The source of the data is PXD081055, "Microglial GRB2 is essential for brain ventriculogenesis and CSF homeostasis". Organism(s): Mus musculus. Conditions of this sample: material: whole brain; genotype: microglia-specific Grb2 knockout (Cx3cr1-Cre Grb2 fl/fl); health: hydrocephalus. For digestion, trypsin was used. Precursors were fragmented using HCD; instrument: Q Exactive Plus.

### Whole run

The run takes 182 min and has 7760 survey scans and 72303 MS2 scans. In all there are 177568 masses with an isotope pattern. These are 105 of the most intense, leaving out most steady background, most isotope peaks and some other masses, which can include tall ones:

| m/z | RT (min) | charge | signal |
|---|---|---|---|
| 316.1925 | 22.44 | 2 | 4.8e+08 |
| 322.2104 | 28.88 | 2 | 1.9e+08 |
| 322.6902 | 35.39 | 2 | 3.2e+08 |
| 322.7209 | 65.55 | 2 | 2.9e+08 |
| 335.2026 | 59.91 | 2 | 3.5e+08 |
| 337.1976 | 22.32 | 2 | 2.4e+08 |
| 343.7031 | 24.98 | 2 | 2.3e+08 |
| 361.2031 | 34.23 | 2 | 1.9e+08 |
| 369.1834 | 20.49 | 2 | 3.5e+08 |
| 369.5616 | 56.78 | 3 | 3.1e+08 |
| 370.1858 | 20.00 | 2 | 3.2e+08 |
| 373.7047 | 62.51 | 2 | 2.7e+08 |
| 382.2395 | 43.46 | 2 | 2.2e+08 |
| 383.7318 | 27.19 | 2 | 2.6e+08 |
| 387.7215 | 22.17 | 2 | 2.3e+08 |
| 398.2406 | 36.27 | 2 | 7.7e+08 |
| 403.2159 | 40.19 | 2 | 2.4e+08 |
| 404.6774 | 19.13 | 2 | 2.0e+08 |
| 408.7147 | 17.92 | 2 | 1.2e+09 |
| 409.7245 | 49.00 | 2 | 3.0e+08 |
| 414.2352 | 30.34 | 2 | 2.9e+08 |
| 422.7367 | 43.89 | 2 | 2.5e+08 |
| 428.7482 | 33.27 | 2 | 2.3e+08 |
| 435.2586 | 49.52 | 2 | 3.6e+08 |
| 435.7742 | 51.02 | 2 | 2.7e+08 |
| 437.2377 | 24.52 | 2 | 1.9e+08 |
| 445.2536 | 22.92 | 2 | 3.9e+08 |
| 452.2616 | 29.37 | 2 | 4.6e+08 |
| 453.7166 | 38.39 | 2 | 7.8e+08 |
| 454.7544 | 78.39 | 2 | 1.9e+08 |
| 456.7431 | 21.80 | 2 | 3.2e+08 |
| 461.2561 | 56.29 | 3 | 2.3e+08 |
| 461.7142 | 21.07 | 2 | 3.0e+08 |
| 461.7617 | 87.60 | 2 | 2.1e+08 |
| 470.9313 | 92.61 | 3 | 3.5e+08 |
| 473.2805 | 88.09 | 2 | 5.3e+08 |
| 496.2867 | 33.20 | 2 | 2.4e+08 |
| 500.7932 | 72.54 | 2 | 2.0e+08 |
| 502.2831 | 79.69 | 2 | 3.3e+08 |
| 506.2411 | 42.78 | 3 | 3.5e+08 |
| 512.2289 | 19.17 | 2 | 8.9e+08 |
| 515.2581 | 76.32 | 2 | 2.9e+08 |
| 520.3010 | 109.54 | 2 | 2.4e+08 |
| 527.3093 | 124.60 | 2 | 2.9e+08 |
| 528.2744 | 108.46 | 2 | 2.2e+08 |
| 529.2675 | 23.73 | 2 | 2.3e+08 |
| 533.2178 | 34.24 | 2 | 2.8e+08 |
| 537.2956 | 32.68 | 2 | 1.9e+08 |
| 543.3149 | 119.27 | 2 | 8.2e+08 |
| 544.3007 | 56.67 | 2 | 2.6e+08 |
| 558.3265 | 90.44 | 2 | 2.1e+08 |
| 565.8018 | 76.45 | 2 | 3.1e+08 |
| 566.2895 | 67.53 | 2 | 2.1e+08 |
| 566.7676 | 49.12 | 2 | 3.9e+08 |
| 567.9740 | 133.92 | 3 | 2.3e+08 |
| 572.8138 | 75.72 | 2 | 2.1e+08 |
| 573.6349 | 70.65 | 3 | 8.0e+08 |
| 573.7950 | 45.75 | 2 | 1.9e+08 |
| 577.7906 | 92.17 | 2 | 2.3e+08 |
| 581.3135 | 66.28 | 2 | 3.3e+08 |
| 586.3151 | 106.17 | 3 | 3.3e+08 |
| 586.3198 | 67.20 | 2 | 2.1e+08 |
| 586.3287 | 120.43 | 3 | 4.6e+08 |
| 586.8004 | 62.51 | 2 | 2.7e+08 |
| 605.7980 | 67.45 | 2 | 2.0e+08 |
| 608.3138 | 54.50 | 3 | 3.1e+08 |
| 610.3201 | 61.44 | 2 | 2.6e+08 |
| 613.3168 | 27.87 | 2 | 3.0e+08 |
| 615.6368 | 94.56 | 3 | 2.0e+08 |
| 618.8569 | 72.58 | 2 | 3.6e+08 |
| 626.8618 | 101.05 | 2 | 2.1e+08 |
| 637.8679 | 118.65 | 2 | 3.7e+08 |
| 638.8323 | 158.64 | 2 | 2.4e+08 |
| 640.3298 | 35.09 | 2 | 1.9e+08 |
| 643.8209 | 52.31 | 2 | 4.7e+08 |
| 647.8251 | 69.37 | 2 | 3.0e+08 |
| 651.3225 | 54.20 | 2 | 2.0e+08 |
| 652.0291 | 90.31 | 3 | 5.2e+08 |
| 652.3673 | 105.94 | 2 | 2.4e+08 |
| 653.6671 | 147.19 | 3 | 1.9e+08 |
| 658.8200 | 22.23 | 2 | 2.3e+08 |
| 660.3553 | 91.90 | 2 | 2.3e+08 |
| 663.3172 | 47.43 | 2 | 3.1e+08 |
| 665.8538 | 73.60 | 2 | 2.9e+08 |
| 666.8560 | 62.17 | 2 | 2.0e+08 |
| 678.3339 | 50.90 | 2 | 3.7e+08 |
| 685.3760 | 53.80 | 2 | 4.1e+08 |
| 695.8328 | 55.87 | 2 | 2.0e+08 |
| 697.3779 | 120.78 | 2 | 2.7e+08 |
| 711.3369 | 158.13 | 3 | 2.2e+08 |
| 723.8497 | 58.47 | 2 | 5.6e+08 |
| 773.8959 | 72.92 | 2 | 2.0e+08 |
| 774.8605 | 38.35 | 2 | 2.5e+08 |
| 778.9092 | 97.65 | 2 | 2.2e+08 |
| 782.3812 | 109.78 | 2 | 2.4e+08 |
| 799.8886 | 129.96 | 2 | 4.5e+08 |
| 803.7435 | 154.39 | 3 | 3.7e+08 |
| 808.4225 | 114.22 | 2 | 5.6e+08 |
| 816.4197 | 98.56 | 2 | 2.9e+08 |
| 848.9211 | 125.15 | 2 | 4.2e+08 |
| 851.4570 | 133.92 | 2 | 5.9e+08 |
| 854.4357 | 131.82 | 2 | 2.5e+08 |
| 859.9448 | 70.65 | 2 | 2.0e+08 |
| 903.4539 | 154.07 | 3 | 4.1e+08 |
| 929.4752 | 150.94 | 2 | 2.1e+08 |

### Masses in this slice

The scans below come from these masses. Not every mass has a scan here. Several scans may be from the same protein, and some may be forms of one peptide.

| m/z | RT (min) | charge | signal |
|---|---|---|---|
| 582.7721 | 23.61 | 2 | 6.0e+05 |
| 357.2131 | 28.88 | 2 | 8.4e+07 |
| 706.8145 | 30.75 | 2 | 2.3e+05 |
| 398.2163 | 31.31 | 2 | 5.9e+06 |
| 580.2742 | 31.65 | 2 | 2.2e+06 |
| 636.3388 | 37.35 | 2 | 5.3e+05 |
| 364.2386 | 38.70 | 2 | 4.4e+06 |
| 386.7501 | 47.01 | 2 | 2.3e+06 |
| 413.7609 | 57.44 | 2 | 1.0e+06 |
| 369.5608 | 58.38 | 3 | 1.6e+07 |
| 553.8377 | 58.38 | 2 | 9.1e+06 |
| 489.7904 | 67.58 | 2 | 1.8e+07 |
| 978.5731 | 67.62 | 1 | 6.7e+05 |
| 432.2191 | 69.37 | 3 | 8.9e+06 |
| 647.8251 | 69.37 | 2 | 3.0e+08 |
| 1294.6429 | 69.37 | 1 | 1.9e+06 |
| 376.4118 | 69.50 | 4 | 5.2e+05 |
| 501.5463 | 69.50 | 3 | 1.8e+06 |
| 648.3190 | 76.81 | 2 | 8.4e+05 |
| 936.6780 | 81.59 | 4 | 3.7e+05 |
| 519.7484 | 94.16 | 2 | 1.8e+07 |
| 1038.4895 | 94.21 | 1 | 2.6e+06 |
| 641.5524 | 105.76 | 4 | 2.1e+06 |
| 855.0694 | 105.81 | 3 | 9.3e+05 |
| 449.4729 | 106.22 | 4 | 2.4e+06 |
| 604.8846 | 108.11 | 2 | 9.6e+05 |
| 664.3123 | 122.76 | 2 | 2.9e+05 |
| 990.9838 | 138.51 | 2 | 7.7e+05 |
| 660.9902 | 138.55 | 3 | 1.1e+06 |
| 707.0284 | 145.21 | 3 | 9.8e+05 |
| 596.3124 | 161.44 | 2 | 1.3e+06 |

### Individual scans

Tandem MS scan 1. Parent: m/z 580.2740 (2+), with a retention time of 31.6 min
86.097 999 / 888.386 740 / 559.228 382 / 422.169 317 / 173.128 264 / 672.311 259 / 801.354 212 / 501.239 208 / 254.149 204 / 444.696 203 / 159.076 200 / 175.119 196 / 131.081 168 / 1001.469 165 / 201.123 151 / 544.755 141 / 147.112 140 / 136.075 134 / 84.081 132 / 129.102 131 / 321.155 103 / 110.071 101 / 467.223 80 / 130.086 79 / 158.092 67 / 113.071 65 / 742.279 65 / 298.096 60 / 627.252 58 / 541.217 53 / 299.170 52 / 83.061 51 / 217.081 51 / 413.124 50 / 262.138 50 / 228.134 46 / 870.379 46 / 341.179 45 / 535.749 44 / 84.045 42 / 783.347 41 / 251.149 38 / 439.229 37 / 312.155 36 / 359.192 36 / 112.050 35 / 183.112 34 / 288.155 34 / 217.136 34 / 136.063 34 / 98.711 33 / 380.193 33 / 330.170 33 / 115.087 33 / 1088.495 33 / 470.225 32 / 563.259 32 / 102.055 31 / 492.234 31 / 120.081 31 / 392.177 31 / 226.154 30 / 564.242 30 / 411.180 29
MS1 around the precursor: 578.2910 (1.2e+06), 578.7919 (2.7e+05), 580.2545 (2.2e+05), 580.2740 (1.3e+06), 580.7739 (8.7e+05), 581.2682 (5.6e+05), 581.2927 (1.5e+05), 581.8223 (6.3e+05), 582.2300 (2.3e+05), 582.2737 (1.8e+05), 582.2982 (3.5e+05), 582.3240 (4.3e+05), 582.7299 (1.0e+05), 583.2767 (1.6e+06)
Hits:
1. ASLSELHC[Carbamidomethyl]DK (99%)
Labelled peaks:
- imm. E-H2O, 84.045
- imm. K-NH3, 84.081
- imm. L/I, 86.097
- imm. E, 102.055
- imm. H, 110.071
- y(1)-H2O, 129.102
- y(1)-NH3, 130.086
- a(2), 131.081
- y(1), 147.112
- b(2), 159.076
- int SL-CO, 173.128
- int SL-H2O, 183.112
- int SL, 201.123
- int SE, 217.081
- int LH, 251.149
- b(3)-H2O, 254.149
- y(2), 262.138
- int SLS, 288.155
- int HC[Carbamidomethyl], 298.096
- b(4)-H2O, 341.179
- b(4), 359.192
- int ELH, 380.193
- y(6)-H2O++, 392.177
- int LHC[Carbamidomethyl], 411.180
- int HC[Carbamidomethyl]D, 413.124
- y(3), 422.169
- y(7)++, 444.696
- int SELH, 467.223
- b(5)-H2O, 470.225
- y(8)-H2O++, 492.234
- y(8)++, 501.239
- y(9)-H2O++, 535.749
- y(4)-H2O, 541.217
- y(9)++, 544.755
- y(4), 559.228
- y(5), 672.311
- y(6)-H2O, 783.347
- y(6), 801.354
- y(7)-H2O, 870.379
- y(7), 888.386
- y(8), 1001.469
- y(9), 1088.495

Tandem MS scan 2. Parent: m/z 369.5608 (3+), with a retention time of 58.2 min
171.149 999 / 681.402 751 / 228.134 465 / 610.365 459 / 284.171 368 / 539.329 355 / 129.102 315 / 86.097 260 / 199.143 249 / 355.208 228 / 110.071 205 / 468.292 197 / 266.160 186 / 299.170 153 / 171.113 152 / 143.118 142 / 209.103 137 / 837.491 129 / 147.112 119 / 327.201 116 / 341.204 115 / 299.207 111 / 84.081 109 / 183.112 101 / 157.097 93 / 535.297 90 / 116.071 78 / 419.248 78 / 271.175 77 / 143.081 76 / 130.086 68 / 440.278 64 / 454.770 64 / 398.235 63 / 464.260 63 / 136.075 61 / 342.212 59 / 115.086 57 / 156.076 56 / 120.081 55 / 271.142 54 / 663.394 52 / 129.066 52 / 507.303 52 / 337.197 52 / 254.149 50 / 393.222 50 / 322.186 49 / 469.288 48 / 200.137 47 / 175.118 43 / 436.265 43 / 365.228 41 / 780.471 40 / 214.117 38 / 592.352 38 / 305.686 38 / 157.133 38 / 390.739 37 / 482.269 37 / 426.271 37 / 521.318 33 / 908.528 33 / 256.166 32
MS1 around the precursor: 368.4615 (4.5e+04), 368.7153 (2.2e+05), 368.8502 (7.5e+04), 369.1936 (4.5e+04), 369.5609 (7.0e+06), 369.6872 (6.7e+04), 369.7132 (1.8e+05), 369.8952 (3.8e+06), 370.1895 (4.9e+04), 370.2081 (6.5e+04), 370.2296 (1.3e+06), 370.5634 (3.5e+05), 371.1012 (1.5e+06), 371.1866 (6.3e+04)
Hits:
1. VVAGVAAALAHK (99%)
Labelled peaks:
- imm. K-NH3, 84.081
- imm. L/I, 86.097
- imm. H, 110.071
- int AA-CO, 115.086
- int AG, 129.066
- y(1)-H2O, 129.102
- y(1)-NH3, 130.086
- int AA, 143.081
- int VA-CO, 143.118
- y(1), 147.112
- int GV, 157.097
- int VA, 171.113
- a(2), 171.149
- b(2), 199.143
- int AH, 209.103
- int AAA, 214.117
- int VAG, 228.134
- int AAL, 256.166
- y(2)-H2O, 266.160
- y(2), 284.171
- int AGVA, 299.170
- a(4), 299.207
- y(6)++, 305.686
- int LAH, 322.186
- b(4), 327.201
- y(3)-H2O, 337.197
- y(7)++, 341.204
- y(3), 355.208
- y(8)++, 390.739
- int ALAH, 393.222
- y(9)++, 419.248
- b(5), 426.271
- y(10)++, 454.770
- y(4), 468.292
- y(5), 539.329
- y(6), 610.365
- y(7), 681.402
- y(8), 780.471
- y(9), 837.491
- y(10), 908.528

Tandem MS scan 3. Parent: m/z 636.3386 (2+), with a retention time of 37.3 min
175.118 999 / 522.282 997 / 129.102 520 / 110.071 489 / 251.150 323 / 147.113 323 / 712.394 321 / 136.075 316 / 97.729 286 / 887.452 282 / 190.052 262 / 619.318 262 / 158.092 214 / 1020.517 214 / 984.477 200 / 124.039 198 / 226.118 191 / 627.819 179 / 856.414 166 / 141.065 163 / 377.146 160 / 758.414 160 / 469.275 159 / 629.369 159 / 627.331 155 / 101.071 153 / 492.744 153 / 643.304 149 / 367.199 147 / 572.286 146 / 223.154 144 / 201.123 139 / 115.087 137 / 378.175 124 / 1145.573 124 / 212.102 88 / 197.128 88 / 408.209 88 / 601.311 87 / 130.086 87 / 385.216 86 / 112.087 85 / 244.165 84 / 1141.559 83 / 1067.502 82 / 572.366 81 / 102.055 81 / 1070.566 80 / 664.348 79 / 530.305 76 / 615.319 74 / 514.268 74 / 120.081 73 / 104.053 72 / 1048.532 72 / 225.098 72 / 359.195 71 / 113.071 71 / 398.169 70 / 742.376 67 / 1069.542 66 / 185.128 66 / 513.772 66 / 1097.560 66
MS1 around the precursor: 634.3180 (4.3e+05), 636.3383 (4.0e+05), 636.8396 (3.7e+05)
Hits:
1. IDREEVNQLR (99%)
Labelled peaks:
- imm. Q, 101.071
- imm. E, 102.055
- imm. R-NH3, 112.087
- y(1)-NH3, 158.092
- y(1), 175.118
- a(2), 201.123
- b(3), 385.216
- b(8)++, 492.744
- y(8)-NH3++, 513.772
- b(4), 514.268
- y(8)++, 522.282
- y(4), 530.305
- p-H2O++, 627.331
- p-NH3++, 627.819
- y(5), 629.369
- b(5), 643.304
- b(6), 742.376
- y(6), 758.414
- b(7), 856.414
- y(7), 887.452
- b(8), 984.477
- b(9), 1097.560
- y(9)-NH3, 1141.559

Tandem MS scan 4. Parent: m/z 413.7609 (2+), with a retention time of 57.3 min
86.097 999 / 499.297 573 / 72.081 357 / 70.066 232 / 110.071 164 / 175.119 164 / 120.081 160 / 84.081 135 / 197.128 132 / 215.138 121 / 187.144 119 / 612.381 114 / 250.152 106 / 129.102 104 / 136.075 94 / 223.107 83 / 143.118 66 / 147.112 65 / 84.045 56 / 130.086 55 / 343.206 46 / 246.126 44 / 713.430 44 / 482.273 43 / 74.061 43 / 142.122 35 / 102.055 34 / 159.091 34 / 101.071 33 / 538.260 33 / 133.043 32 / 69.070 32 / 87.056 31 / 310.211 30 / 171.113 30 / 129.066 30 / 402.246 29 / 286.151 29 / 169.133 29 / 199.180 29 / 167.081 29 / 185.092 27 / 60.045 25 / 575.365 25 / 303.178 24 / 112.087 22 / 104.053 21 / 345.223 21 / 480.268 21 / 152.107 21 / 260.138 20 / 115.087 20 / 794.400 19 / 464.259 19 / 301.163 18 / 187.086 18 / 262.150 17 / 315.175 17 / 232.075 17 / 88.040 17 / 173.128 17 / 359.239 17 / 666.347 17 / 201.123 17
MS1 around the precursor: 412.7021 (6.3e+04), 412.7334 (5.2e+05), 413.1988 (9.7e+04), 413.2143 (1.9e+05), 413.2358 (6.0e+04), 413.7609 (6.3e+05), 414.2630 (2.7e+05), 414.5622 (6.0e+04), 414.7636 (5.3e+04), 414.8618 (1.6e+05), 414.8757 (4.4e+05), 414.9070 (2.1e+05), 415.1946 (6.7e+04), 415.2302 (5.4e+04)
Hits:
1. LTIPVQR (99%)
Labelled peaks:
- imm. P, 70.066
- imm. V, 72.081
- imm. T, 74.061
- imm. Q-NH3, 84.045
- imm. L/I, 86.097
- imm. Q, 101.071
- imm. R-NH3, 112.087
- y(1), 175.119
- a(2), 187.144
- b(2)-H2O, 197.128
- b(2), 215.138
- y(4)++, 250.152
- y(2)-NH3, 286.151
- y(2), 303.178
- b(3)-H2O, 310.211
- y(3), 402.246
- y(4)-NH3, 482.273
- y(4), 499.297
- y(5), 612.381
- y(6), 713.430

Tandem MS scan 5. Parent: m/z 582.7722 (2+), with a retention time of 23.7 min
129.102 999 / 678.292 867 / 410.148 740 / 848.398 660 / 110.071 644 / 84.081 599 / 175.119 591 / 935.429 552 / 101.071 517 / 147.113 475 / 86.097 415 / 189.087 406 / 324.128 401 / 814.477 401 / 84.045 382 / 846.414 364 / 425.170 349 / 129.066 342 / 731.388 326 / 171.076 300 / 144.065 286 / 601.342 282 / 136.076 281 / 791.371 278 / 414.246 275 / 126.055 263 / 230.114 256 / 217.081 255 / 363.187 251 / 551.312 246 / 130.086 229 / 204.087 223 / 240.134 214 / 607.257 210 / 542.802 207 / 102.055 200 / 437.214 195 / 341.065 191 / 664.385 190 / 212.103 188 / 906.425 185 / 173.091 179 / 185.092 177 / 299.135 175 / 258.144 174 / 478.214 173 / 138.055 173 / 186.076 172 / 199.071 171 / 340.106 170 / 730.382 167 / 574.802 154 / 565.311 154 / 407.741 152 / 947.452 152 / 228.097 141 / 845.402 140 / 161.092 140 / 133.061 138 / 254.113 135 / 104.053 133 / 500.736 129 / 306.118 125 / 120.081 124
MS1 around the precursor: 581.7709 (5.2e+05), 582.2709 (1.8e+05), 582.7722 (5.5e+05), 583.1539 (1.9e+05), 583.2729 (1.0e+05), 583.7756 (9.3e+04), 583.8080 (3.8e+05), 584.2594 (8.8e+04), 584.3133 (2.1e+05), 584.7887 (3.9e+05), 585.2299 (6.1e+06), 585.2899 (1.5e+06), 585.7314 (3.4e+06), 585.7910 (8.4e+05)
Hits:
1. GATSGLAEDSEK (99%)
Labelled peaks:
- imm. E-H2O, 84.045
- imm. K-NH3, 84.081
- imm. L/I, 86.097
- a(2), 101.071
- imm. E, 102.055
- b(2), 129.066
- y(1)-H2O, 129.102
- y(1)-NH3, 130.086
- y(1), 147.113
- b(3)-H2O, 212.103
- b(3), 230.114
- y(2)-H2O, 258.144
- b(4)-H2O, 299.135
- y(3), 363.187
- y(4), 478.214
- y(5), 607.257
- y(6), 678.292
- y(7), 791.371
- y(8), 848.398
- y(9), 935.429

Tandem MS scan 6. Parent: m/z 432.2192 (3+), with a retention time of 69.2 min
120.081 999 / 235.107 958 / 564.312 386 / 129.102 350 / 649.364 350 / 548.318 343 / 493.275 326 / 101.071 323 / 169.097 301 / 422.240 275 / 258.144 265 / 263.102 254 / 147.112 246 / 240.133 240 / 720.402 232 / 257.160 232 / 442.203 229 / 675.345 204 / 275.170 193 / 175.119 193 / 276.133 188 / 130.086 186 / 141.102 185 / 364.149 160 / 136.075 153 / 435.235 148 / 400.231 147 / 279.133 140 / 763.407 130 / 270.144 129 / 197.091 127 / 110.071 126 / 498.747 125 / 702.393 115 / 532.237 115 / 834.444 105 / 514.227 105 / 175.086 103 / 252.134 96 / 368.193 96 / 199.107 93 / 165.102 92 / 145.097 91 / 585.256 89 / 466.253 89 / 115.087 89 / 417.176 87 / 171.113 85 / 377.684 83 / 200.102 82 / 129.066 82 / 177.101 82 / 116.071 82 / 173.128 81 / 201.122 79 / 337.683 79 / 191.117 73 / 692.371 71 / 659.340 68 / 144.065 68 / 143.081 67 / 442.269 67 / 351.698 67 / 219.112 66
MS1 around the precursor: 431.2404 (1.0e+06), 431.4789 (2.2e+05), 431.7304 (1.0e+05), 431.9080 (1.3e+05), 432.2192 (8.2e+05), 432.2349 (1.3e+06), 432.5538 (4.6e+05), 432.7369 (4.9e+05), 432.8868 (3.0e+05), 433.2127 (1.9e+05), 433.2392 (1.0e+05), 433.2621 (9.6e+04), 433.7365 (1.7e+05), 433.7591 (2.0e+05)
Hits:
1. DFTPAAQAAFQK (99%)
Labelled peaks:
- imm. Q, 101.071
- int AA-CO, 115.087
- imm. F, 120.081
- y(1)-H2O, 129.102
- y(1)-NH3, 130.086
- int PA-CO, 141.102
- int AA, 143.081
- y(1), 147.112
- int PA, 169.097
- int TP-CO, 171.113
- int AF-CO, 191.117
- int TP, 199.107
- int AQ, 200.102
- int AF, 219.112
- a(2), 235.107
- int PAA, 240.133
- int TPA-H2O, 252.134
- y(2)-H2O, 257.160
- y(2)-NH3, 258.144
- b(2), 263.102
- int TPA, 270.144
- y(2), 275.170
- int FQ, 276.133
- b(3), 364.149
- int PAAQ, 368.193
- y(3), 422.240
- y(9)++, 466.253
- y(4), 493.275
- b(5)-H2O, 514.227
- b(5), 532.237
- y(5), 564.312
- y(6)-NH3, 675.345
- y(6), 692.371
- y(7), 763.407
- y(8), 834.444

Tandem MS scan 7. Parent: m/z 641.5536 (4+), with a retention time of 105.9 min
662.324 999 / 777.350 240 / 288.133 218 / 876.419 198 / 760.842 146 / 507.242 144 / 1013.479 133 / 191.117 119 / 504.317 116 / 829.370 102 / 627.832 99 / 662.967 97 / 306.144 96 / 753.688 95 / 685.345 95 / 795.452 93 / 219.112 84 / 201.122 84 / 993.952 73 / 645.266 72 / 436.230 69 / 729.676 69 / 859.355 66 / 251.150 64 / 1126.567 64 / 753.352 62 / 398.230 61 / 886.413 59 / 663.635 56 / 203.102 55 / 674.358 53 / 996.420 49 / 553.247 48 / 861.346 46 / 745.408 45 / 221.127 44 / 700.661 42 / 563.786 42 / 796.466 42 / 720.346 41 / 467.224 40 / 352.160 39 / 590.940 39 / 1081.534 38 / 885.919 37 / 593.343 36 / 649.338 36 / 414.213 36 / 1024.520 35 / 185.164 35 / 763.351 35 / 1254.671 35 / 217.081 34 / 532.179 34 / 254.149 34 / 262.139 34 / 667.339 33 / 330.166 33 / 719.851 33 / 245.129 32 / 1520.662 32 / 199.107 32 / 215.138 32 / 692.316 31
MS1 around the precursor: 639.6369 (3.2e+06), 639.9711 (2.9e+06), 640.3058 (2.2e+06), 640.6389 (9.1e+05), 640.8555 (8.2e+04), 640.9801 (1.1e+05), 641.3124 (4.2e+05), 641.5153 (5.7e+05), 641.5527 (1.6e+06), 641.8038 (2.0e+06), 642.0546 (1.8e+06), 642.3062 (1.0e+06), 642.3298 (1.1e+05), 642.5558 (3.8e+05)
Hits:
1. GTFASLSELHC[Trioxidation]DKLHVDPENFR (90%)
Labelled peaks:
- int FA-CO, 191.117
- int SL, 201.122
- int SE, 217.081
- int FA, 219.112
- int LH, 251.150
- b(3)-H2O, 288.133
- b(3), 306.144
- int LSE, 330.166
- int HVD, 352.160
- y(3), 436.230
- int SELH, 467.224
- y(8)++, 507.242
- int HC[Trioxidation]DK, 532.179
- y(13)+++, 553.247
- y(9)++, 563.786
- y(14)+++, 590.940
- y(10)++, 627.832
- y(5), 662.324
- y(16)+++, 662.967
- y(11)++, 685.345
- y(17)+++, 700.661
- y(18)+++, 729.676
- y(19)+++, 753.352
- y(19)+++ iso1, 753.688
- y(12)++, 760.842
- y(6), 777.350
- y(13)++, 829.370
- y(7), 876.419
- y(14)++, 885.919
- y(14)++ iso1, 886.413
- y(16)++, 993.952
- y(8), 1013.479
- y(9), 1126.567
- y(10), 1254.671
- y(12), 1520.662

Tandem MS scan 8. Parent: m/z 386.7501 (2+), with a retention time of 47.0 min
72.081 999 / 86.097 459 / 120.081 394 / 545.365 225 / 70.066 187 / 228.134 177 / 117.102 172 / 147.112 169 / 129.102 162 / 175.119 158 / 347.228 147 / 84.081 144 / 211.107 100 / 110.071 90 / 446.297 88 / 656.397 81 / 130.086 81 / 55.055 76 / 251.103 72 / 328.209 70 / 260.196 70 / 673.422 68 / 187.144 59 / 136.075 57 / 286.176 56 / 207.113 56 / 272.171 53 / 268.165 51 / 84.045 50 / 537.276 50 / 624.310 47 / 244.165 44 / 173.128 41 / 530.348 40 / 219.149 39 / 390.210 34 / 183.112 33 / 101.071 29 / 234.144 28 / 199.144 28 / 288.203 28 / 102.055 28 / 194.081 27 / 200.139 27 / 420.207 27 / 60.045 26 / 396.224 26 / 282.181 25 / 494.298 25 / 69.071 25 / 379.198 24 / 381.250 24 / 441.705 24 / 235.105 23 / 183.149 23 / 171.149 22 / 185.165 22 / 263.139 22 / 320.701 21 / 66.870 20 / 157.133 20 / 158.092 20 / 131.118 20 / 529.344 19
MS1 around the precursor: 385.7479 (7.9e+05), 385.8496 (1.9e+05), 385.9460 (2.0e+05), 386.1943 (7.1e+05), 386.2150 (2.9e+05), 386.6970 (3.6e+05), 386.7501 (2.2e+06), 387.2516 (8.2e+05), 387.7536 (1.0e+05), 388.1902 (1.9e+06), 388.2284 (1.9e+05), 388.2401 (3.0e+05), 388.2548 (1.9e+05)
Hits:
1. VQVVSIK (99%)
Labelled peaks:
- imm. S, 60.045
- imm. V, 72.081
- imm. Q-NH3, 84.045
- imm. K-NH3, 84.081
- imm. L/I, 86.097
- imm. Q, 101.071
- y(1)-H2O, 129.102
- y(1)-NH3, 130.086
- y(1), 147.112
- int VV-CO, 171.149
- int VV, 199.144
- a(2), 200.139
- b(2)-NH3, 211.107
- b(2), 228.134
- y(2), 260.196
- int VVS-H2O, 268.165
- int VVS, 286.176
- y(6)-H2O++, 328.209
- y(3), 347.228
- y(4), 446.297
- y(5), 545.365
- y(6)-NH3, 656.397
- y(6), 673.422

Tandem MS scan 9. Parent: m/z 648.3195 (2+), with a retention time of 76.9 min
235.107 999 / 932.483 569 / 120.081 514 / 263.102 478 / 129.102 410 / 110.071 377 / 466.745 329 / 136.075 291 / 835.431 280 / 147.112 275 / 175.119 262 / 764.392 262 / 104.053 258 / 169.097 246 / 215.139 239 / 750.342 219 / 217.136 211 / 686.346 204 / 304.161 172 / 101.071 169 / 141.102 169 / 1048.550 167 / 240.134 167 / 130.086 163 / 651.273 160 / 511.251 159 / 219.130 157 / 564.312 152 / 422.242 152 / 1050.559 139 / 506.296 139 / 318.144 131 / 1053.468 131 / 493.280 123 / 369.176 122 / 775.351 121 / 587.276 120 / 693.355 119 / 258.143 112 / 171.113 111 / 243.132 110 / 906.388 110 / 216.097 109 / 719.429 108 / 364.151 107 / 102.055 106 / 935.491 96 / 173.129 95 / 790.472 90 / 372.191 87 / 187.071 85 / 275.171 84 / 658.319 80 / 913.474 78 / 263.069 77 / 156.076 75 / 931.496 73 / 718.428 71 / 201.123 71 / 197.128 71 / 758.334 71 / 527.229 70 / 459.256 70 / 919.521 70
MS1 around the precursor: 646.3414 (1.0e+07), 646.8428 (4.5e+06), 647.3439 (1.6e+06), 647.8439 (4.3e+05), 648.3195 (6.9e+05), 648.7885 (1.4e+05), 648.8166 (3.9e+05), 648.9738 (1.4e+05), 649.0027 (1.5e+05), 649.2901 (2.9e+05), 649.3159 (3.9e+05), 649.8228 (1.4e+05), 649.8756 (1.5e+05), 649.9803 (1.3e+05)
Relative to scan 6, the neutral mass is about 0.99 Da heavier. The peaks in common include that scan's b(2), b(3), y(1), y(2), y(3), y(4) and y(5). Moved by the same mass, divided by the ion's charge: scan 6's y(6) to 693.355, y(7) to 764.392, y(8) to 835.431, y(9)++ to 466.745.
Hits:
1. DFTPAAQ[Deamidated]AAFQK (99%)
Labelled peaks:
- imm. Q, 101.071
- imm. F, 120.081
- y(1)-H2O, 129.102
- y(1)-NH3, 130.086
- int PA-CO, 141.102
- y(1), 147.112
- int PA, 169.097
- a(2), 235.107
- int PAA, 240.134
- y(2)-NH3, 258.143
- b(2), 263.102
- y(2), 275.171
- b(3), 364.151
- int PAAQ[Deamidated], 369.176
- y(3), 422.242
- y(9)++, 466.745
- y(4), 493.280
- int PAAQ[Deamidated]AA, 511.251
- y(5), 564.312
- y(6), 693.355
- y(7), 764.392
- y(8), 835.431
- y(9), 932.483

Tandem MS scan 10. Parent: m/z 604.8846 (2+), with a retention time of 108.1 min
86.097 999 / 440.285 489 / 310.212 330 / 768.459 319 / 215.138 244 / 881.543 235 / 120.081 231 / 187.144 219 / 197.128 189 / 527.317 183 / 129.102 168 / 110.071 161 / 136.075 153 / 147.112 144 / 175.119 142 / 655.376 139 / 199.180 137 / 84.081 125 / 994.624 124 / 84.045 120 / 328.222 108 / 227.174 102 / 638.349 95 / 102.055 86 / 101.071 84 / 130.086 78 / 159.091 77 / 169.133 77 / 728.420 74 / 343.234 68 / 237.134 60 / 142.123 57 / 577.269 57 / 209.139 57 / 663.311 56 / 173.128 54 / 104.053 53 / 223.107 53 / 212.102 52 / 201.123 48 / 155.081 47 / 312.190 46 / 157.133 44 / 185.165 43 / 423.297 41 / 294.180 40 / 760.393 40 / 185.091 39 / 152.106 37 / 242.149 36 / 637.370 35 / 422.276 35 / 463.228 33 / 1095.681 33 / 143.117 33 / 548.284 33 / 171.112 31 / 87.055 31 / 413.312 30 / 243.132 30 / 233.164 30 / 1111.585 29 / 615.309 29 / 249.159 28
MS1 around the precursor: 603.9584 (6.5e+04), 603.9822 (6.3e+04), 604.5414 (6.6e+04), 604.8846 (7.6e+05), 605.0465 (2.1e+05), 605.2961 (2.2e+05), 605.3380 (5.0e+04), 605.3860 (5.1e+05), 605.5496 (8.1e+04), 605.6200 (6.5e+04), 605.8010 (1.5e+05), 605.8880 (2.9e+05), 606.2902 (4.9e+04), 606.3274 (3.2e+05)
Hits:
1. LTLLLQSPPVK (99%)
Labelled peaks:
- imm. Q-NH3, 84.045
- imm. K-NH3, 84.081
- imm. L/I, 86.097
- imm. Q, 101.071
- y(1)-H2O, 129.102
- y(1)-NH3, 130.086
- y(1), 147.112
- int SP, 185.091
- a(2), 187.144
- b(2)-H2O, 197.128
- int LL-CO, 199.180
- b(2), 215.138
- int LL, 227.174
- int LQ, 242.149
- int PPV, 294.180
- b(3)-H2O, 310.212
- b(3), 328.222
- y(3), 343.234
- y(4)-H2O, 422.276
- b(4)-H2O, 423.297
- y(4), 440.285
- y(5), 527.317
- y(6)-H2O, 637.370
- y(6)-NH3, 638.349
- y(6), 655.376
- y(7), 768.459
- y(8), 881.543
- y(9), 994.624
- y(10), 1095.681

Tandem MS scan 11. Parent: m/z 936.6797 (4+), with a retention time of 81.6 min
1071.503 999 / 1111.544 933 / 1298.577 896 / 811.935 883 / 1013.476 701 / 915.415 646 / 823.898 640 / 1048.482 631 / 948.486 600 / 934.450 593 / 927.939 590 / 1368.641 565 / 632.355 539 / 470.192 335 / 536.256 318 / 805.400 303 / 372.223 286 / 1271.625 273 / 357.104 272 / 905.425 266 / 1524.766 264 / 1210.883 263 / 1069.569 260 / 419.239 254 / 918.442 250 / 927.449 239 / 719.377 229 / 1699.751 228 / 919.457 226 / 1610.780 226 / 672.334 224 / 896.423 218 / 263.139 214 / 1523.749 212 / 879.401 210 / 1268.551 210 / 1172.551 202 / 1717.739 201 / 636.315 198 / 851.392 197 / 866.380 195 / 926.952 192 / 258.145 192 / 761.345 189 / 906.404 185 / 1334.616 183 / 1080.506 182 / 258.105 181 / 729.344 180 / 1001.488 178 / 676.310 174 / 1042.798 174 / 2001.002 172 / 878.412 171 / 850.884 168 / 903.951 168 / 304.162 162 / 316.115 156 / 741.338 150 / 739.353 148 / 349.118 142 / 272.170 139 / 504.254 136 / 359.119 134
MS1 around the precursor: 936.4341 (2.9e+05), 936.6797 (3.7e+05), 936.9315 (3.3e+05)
Hits:
1. IDDGSLTSQTKPEDDNPVENEDASIHETASLEER picked at isotope +2 (85%)
Labelled peaks:
- int GSL, 258.145
- y(2), 304.162
- int EDA, 316.115
- int NED, 359.119
- b(5)-H2O, 470.192
- y(9)++, 536.256
- y(11)++, 636.315
- y(13)++, 729.344
- y(7), 805.400
- y(15)++, 850.884
- y(15)++ iso1, 851.392
- y(16)-H2O++, 906.404
- y(16)++, 915.415
- y(8), 934.450
- y(18)++, 1013.476
- y(9), 1071.503
- y(11), 1271.625
- y(23)++, 1298.577
- y(31)++, 1699.751

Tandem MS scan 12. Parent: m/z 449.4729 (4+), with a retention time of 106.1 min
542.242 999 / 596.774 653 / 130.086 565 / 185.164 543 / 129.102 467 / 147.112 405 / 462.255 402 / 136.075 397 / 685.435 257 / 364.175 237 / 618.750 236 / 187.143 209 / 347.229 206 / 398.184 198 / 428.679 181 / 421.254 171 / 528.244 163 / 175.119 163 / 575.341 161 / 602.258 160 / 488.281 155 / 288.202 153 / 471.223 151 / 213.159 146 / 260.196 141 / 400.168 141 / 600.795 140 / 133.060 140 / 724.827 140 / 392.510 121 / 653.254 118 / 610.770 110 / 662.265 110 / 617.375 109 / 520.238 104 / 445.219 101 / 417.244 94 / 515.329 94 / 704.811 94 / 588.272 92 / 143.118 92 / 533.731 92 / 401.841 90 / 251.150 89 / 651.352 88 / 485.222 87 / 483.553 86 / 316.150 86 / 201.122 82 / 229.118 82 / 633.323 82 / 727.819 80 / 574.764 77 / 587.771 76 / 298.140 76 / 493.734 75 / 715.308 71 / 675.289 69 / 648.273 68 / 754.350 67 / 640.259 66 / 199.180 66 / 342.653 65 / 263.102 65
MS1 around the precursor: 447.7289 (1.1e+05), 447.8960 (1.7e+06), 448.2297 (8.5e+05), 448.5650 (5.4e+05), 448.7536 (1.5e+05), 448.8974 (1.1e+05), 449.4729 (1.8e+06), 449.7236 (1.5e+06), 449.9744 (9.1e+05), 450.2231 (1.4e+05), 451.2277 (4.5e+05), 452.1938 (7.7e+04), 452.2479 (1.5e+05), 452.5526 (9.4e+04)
Hits:
1. VITAFNDGLNHLDSLK with a calcium ion in place of two protons (+37.947 Da); the site is not settled (40%)
Labelled peaks:
- y(1)-H2O, 129.102
- y(1)-NH3, 130.086
- y(1), 147.112
- a(2), 185.164
- b(2), 213.159
- y(2), 260.196
- int LDS-H2O, 298.140
- int LDS, 316.150
- y(3), 347.229
- p-NH3++++, 445.219
- y(4), 462.255
- y(14)+++, 528.244
- y(5), 575.341
- b(11)-NH3++, 602.258
- b(11)++, 610.770
- b(13)++, 724.827

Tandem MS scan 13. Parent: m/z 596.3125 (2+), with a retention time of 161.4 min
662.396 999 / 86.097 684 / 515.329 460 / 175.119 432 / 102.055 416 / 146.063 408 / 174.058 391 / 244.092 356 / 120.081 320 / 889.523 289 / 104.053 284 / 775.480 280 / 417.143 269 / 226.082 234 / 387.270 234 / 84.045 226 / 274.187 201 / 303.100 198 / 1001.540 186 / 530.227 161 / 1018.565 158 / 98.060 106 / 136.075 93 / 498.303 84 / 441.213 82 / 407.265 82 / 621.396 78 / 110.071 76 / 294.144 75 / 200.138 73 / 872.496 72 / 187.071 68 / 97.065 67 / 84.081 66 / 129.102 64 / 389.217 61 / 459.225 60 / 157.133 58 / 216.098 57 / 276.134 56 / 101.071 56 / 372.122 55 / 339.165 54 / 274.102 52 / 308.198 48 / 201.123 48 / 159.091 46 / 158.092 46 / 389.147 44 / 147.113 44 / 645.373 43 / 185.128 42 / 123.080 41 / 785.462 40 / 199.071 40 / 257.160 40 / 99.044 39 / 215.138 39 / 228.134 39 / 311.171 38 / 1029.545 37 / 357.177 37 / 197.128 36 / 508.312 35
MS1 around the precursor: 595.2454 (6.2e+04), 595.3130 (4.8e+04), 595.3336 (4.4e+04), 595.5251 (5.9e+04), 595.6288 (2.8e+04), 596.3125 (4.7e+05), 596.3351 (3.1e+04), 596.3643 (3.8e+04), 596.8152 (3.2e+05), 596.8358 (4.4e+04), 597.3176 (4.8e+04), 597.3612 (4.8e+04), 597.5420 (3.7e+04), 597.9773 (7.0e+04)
Hits:
1. [Acetyl]-MENLFQLVR (99%)
Labelled peaks:
- imm. E-H2O, 84.045
- imm. L/I, 86.097
- imm. Q, 101.071
- imm. E, 102.055
- imm. M, 104.053
- imm. F, 120.081
- a(1), 146.063
- y(1)-NH3, 158.092
- b(1), 174.058
- y(1), 175.119
- int NL-CO, 200.138
- int EN-CO, 216.098
- int EN-H2O, 226.082
- int NL, 228.134
- int EN, 244.092
- y(2)-NH3, 257.160
- y(2), 274.187
- int FQ, 276.134
- b(2), 303.100
- int ENL-H2O, 339.165
- int ENL, 357.177
- y(3), 387.270
- a(3), 389.147
- int LFQ, 389.217
- b(3), 417.143
- y(4)-NH3, 498.303
- y(4), 515.329
- b(4), 530.227
- y(5)-NH3, 645.373
- y(5), 662.396
- y(6), 775.480
- y(7)-NH3, 872.496
- y(7), 889.523
- y(8)-NH3, 1001.540
- y(8), 1018.565

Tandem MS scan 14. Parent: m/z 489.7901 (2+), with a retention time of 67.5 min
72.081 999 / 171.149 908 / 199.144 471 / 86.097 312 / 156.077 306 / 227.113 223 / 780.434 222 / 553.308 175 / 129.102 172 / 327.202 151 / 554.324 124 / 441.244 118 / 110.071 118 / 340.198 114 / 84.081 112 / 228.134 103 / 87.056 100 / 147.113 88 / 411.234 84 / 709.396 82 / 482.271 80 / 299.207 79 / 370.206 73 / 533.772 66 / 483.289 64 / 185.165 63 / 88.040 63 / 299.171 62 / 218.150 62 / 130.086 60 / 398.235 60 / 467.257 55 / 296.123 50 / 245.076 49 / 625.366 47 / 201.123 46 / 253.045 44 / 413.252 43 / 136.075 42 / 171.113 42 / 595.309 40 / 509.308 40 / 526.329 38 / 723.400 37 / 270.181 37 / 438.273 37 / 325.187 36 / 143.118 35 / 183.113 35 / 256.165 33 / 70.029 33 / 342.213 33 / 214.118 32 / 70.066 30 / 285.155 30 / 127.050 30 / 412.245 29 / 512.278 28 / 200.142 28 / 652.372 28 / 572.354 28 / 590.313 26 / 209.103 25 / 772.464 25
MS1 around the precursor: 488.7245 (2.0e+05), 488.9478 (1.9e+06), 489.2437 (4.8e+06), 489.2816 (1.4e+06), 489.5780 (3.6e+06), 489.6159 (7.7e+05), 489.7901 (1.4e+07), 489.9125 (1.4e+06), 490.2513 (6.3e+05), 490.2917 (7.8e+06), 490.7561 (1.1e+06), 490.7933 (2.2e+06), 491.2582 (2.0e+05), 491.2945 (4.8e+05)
Compared with scan 2, the neutral mass is about 128.09 Da lighter. Recurring here: scan 2's b(2) and b(4). Shifted by that mass: that scan's y(2) to 156.077 (y(1) here), y(3) to 227.113 (y(2) here), y(4) to 340.198 (y(3) here), y(5) to 411.234 (y(4) here), y(6) to 482.271 (y(5) here).
Hits:
1. VVAGVAAALAH (99%)
Labelled peaks:
- imm. V, 72.081
- imm. L/I, 86.097
- imm. H, 110.071
- int VA-CO, 143.118
- y(1), 156.077
- int VA, 171.113
- a(2), 171.149
- b(2), 199.144
- y(2)-H2O, 209.103
- int AAA, 214.118
- y(2), 227.113
- int VAG, 228.134
- int AAL, 256.165
- b(3), 270.181
- int AGVA, 299.171
- a(4), 299.207
- b(4), 327.202
- y(3), 340.198
- y(4), 411.234
- y(5), 482.271
- y(6), 553.308
- y(7), 652.372
- y(8), 709.396
- y(9), 780.434

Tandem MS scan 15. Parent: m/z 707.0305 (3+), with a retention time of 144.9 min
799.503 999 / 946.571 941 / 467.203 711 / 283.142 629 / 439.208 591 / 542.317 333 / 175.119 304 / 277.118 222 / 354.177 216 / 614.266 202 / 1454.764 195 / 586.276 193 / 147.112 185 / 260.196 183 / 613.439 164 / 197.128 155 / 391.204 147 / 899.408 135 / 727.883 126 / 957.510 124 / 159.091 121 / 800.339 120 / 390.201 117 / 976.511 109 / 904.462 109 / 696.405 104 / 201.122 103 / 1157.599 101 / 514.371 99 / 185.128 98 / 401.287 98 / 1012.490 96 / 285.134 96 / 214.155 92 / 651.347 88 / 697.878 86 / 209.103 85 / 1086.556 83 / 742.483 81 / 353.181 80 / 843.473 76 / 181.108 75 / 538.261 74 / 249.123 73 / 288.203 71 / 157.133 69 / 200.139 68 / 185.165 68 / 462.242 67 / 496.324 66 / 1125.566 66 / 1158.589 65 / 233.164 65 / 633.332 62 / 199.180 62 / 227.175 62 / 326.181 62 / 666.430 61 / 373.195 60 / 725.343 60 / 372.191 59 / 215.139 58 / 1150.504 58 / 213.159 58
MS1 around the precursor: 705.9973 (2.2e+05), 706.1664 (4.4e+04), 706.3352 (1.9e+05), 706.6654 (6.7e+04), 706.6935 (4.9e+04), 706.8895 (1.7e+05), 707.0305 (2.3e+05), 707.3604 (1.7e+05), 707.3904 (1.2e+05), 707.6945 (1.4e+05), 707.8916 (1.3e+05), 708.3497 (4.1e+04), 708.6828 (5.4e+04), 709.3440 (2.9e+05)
Hits: not identified

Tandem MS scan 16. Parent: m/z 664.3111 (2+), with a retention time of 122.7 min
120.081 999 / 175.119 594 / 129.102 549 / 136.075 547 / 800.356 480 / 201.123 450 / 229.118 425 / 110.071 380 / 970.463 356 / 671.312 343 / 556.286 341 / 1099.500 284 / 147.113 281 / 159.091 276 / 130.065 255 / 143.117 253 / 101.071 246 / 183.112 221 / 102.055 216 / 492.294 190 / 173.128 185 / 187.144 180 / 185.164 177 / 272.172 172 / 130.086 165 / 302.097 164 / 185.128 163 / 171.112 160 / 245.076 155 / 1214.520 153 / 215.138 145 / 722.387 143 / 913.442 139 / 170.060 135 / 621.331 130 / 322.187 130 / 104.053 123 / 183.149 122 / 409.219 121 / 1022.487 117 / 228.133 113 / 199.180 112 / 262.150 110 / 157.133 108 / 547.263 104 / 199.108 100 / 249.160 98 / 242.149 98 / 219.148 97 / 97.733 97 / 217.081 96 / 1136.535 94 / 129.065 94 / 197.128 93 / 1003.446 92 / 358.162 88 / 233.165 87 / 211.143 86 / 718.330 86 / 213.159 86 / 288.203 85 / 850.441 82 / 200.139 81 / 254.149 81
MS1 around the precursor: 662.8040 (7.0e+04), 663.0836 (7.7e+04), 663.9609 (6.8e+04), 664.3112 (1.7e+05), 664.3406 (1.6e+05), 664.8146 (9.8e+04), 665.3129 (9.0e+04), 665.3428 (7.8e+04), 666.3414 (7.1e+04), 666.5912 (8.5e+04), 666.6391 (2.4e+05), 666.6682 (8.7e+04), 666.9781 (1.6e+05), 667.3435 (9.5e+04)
Hits:
1. LDEGLEDFFSR (99%)
Labelled peaks:
- imm. E, 102.055
- imm. F, 120.081
- y(1), 175.119
- a(2), 201.123
- b(2), 229.118
- y(2), 262.150
- int DEG, 302.097
- b(3), 358.162
- y(3), 409.219
- y(4), 556.286
- y(5), 671.312
- y(6), 800.356
- y(7), 913.442
- y(8), 970.463
- y(9), 1099.500
- y(10), 1214.520

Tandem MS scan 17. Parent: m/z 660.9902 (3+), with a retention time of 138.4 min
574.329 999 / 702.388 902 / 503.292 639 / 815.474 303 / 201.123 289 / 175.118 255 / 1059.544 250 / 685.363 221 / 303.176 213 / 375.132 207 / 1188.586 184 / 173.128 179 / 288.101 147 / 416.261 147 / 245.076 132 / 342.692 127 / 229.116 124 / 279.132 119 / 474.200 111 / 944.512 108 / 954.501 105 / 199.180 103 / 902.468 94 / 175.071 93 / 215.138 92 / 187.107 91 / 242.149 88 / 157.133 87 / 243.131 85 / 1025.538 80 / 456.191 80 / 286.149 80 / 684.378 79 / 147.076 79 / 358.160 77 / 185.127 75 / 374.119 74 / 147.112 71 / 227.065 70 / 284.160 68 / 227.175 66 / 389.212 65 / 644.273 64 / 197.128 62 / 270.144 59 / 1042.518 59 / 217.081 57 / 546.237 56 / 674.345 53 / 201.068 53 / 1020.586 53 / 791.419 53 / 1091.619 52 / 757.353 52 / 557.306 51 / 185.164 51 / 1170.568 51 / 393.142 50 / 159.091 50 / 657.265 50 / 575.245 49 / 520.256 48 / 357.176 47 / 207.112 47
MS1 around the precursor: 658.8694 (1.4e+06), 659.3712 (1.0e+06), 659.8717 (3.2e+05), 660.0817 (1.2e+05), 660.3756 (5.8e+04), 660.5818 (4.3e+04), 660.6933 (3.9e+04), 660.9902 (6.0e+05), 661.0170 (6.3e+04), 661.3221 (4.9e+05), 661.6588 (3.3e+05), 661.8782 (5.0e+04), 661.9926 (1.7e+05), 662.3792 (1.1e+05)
Hits:
1. SSMSVTSLEDELQASIQR (99%)
Labelled peaks:
- a(2), 147.076
- int VT-CO, 173.128
- b(2), 175.071
- y(1), 175.118
- int SV, 187.107
- int VT, 201.123
- int LE-CO, 215.138
- int ED-CO, 217.081
- int ED-H2O, 227.065
- int LQ, 242.149
- int LE, 243.131
- int ED, 245.076
- y(2)-NH3, 286.149
- b(3)-H2O, 288.101
- y(2), 303.176
- y(6)-H2O++, 342.692
- int LED, 358.160
- int EDE, 374.119
- b(4)-H2O, 375.132
- b(4), 393.142
- y(3), 416.261
- b(5)-H2O, 474.200
- y(4), 503.292
- y(5)-NH3, 557.306
- y(5), 574.329
- b(6)-H2O, 575.245
- y(6)-H2O, 684.378
- y(6)-NH3, 685.363
- y(6), 702.388
- y(7), 815.474
- y(8), 944.512
- y(9)-NH3, 1042.518
- y(9), 1059.544
- y(10)-H2O, 1170.568
- y(10), 1188.586

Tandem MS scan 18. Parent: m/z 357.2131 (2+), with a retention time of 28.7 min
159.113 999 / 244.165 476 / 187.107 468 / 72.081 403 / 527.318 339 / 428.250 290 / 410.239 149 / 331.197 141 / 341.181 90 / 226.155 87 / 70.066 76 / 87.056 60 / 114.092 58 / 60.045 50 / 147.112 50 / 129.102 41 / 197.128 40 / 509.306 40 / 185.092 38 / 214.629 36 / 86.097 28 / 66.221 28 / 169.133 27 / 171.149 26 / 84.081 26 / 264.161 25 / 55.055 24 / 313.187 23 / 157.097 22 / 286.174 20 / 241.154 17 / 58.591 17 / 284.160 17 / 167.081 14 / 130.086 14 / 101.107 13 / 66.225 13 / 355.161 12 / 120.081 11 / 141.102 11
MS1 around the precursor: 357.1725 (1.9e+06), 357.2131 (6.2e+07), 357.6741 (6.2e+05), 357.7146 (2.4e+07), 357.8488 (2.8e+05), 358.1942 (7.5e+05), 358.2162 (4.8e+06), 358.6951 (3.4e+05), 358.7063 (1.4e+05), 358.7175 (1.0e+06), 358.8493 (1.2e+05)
Hits:
1. SVPSPVK (25%)
2. TLAPSPK (25%)
3. SVPSVPK (15%)
Labelled peaks (first sequence):
- a(1), 60.045
- imm. P, 70.066
- imm. V, 72.081
- imm. K-NH3, 84.081
- imm. K, 101.107
- y(1)-H2O, 129.102
- y(1)-NH3, 130.086
- y(1), 147.112
- int PS-CO, 157.097
- a(2), 159.113
- int PS-H2O, 167.081
- int VP-CO, 169.133
- int PS, 185.092
- b(2), 187.107
- int VP, 197.128
- y(5)++, 264.161
- b(3), 284.160
- y(5)-H2O, 509.306
- y(5), 527.318

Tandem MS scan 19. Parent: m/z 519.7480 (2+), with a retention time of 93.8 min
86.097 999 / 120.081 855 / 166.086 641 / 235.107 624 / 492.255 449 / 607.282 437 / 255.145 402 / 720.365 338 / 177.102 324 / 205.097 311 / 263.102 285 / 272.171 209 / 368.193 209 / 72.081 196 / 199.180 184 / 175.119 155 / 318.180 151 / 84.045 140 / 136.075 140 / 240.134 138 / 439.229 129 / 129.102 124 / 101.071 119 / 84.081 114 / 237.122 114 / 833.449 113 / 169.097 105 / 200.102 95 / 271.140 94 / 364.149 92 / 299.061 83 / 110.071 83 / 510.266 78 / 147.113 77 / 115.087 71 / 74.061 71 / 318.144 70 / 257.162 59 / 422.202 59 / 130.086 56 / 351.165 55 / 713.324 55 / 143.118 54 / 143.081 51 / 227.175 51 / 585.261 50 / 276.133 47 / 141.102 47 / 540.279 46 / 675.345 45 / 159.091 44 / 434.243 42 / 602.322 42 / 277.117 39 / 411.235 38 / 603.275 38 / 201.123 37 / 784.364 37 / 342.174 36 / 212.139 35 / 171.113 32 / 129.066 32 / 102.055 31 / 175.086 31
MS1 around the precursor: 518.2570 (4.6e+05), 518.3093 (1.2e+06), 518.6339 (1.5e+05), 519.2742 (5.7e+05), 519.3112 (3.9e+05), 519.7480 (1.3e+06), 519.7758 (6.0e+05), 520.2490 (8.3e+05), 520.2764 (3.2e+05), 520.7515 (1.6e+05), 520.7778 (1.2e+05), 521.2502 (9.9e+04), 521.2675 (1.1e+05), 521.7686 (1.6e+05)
Compared with scan 6, this peptide measures about 256.15 Da lighter. The peaks in common include scan 6's b(2) and b(3). Moved by the same mass: that scan's y(3) to 166.086 (y(1) here), y(4) to 237.122 (y(2) here).
Hits:
1. DFTPAAQAAF (98%)
Labelled peaks:
- imm. T, 74.061
- imm. Q-NH3, 84.045
- imm. Q, 101.071
- imm. F, 120.081
- y(1), 166.086
- a(2), 235.107
- y(2), 237.122
- int PAA, 240.134
- b(2), 263.102
- int AAQ, 271.140
- int AAQA, 342.174
- b(3), 364.149
- int PAAQ, 368.193
- int PAAQA, 439.229
- int PAAQAA, 510.266
- b(6)-H2O, 585.261
- b(6), 603.275
- y(7), 675.345
- b(7)-H2O, 713.324
- b(8)-H2O, 784.364

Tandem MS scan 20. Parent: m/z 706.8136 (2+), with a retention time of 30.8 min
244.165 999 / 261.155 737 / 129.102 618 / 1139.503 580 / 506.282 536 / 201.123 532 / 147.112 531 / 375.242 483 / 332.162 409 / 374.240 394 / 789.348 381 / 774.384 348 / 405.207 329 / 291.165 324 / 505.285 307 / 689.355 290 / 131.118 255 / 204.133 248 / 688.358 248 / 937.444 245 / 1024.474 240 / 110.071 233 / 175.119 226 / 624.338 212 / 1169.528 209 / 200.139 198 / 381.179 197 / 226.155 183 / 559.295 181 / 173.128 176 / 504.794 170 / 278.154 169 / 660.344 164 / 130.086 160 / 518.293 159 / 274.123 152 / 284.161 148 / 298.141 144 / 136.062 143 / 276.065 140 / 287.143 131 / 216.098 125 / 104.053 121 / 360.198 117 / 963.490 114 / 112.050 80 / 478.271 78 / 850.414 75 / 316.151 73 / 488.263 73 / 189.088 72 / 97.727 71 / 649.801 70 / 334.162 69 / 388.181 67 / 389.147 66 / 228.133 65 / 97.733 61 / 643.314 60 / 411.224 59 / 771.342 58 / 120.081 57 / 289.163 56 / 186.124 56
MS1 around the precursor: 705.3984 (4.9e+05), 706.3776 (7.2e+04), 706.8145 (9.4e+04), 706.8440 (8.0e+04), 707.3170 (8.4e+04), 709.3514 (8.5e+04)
Hits:
1. LC[Carbamidomethyl]DSYNTAQAGGR (99%)
Labelled peaks:
- y(1), 175.119
- b(2), 274.123
- y(3), 289.163
- y(4), 360.198
- b(3), 389.147
- y(5), 488.263
- y(6), 559.295
- y(7)-NH3, 643.314
- y(7), 660.344
- y(8), 774.384
- y(9), 937.444
- y(10), 1024.474
- y(11), 1139.503

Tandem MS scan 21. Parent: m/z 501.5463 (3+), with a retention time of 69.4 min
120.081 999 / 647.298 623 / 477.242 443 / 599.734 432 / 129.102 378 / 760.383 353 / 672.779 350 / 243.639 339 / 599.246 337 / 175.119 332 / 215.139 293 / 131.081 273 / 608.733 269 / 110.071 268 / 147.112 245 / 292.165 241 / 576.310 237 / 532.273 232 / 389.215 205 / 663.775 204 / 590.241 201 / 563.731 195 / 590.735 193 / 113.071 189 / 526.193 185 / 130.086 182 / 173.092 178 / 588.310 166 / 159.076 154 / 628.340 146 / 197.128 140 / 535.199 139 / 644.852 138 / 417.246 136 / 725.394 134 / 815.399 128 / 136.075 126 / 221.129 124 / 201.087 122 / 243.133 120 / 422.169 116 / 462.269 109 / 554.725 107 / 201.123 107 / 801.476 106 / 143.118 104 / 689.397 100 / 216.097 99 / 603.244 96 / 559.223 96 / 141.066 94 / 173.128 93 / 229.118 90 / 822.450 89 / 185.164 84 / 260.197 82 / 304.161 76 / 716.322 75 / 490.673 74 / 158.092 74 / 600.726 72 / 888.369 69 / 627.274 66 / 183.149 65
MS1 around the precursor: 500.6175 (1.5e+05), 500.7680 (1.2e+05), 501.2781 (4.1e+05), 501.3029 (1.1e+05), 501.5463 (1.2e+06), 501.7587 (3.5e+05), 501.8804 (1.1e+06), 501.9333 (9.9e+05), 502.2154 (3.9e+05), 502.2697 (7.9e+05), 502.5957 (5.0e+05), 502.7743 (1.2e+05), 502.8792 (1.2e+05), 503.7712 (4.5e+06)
Relative to scan 1, the neutral mass is about 343.08 Da heavier. Shared peaks include scan 1's y(1), y(3) and y(4). Moved by the same mass, divided by the ion's charge: scan 1's y(8)++ to 672.779 (y(11)++ here).
Hits:
1. GTFASLSELHC[Carbamidomethyl]DK + a calcium ion in place of two protons (+37.947 Da) (site open) (90%)
Labelled peaks:
- imm. H, 110.071
- imm. F, 120.081
- y(1)-H2O, 129.102
- y(1)-NH3, 130.086
- a(2), 131.081
- b(2)-H2O, 141.066
- y(1), 147.112
- b(2), 159.076
- y(3), 422.169
- y(9)-H2O++, 554.725
- y(4), 559.223
- y(9)++, 563.731
- y(10)-H2O++, 590.241
- y(10)-NH3++, 590.735
- y(10)++, 599.246
- y(11)-H2O++, 663.775
- y(11)++, 672.779

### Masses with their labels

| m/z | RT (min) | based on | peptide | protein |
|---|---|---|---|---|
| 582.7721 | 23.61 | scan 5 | GATSGLAEDSEK | Nav3 |
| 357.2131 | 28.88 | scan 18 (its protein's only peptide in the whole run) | SVPSPVK (only a guess) | Cdc25a (or a close relative), if the peptide is right (rests on one peptide) |
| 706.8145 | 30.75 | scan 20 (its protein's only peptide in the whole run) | LC[Carbamidomethyl]DSYNTAQAGGR | Rchy1 (rests on one peptide) |
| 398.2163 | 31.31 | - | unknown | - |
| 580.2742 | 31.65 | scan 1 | ASLSELHC[Carbamidomethyl]DK | Hbb-bs (or a close relative) |
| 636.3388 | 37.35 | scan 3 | IDREEVNQLR | Pcdh7 |
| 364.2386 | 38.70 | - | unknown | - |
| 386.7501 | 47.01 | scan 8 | VQVVSIK | Gna13 |
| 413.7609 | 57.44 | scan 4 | LTIPVQR | Hecw2 |
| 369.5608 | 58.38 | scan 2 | VVAGVAAALAHK | Hbb-bs |
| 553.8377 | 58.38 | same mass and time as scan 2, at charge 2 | VVAGVAAALAHK | Hbb-bs |
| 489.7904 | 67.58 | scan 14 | VVAGVAAALAH | Hbb-bs |
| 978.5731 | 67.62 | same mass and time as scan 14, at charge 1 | VVAGVAAALAH | Hbb-bs |
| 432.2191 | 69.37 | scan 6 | DFTPAAQAAFQK | Hbb-bs (or a close relative) |
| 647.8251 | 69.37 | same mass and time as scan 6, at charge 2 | DFTPAAQAAFQK | Hbb-bs (or a close relative) |
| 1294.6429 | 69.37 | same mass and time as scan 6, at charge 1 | DFTPAAQAAFQK | Hbb-bs (or a close relative) |
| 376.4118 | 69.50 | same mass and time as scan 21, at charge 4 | GTFASLSELHC[Carbamidomethyl]DK plus a calcium ion in place of two protons (+37.947 Da), site not determined | Hbb-bs (or a close relative) |
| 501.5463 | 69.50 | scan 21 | GTFASLSELHC[Carbamidomethyl]DK + a calcium ion in place of two protons (+37.947 Da) (site open) | Hbb-bs (or a close relative) |
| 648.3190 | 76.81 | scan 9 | DFTPAAQ[Deamidated]AAFQK | Hbb-bs (or a close relative) |
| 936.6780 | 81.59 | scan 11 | IDDGSLTSQTKPEDDNPVENEDASIHETASLEER picked at isotope +2 | Hecw2 |
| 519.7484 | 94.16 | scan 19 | DFTPAAQAAF | Hbb-bs (or a close relative) |
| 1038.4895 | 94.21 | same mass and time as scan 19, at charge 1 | DFTPAAQAAF | Hbb-bs (or a close relative) |
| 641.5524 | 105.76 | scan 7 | GTFASLSELHC[Trioxidation]DKLHVDPENFR | Hbb-bs (or a close relative) |
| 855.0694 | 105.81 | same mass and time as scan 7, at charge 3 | GTFASLSELHC[Trioxidation]DKLHVDPENFR | Hbb-bs (or a close relative) |
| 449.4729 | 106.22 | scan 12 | VITAFNDGLNHLDSLK + a calcium ion in place of two protons (+37.947 Da) (site open) (only a guess) | Hbb-bs, if the peptide is right |
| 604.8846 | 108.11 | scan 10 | LTLLLQSPPVK | Hecw2 |
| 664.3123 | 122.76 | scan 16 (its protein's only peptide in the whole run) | LDEGLEDFFSR | Carmil3 (rests on one peptide) |
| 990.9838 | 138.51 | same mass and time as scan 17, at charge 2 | SSMSVTSLEDELQASIQR | Sfxn1 |
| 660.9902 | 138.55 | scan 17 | SSMSVTSLEDELQASIQR | Sfxn1 |
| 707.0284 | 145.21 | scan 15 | unknown | - |
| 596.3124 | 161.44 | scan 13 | [Acetyl]-MENLFQLVR | Naxd |

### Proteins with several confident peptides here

- Scans 1, 2, 6, 7, 9, 14, 19 and 21: 7 peptides of Beta-globin (Hbb-bs, A8DUK4). These scans cover residues 84-105 and 122-145 of its 147 residues. 5 of the peptides could also come from a close relative. Scan 12 may belong here too.
- Scans 4, 10 and 11: 3 peptides of E3 ubiquitin-protein ligase HECW2 (Hecw2, Q6I6G8). These scans cover residues 281-287, 496-529 and 919-929 of its 1578 residues.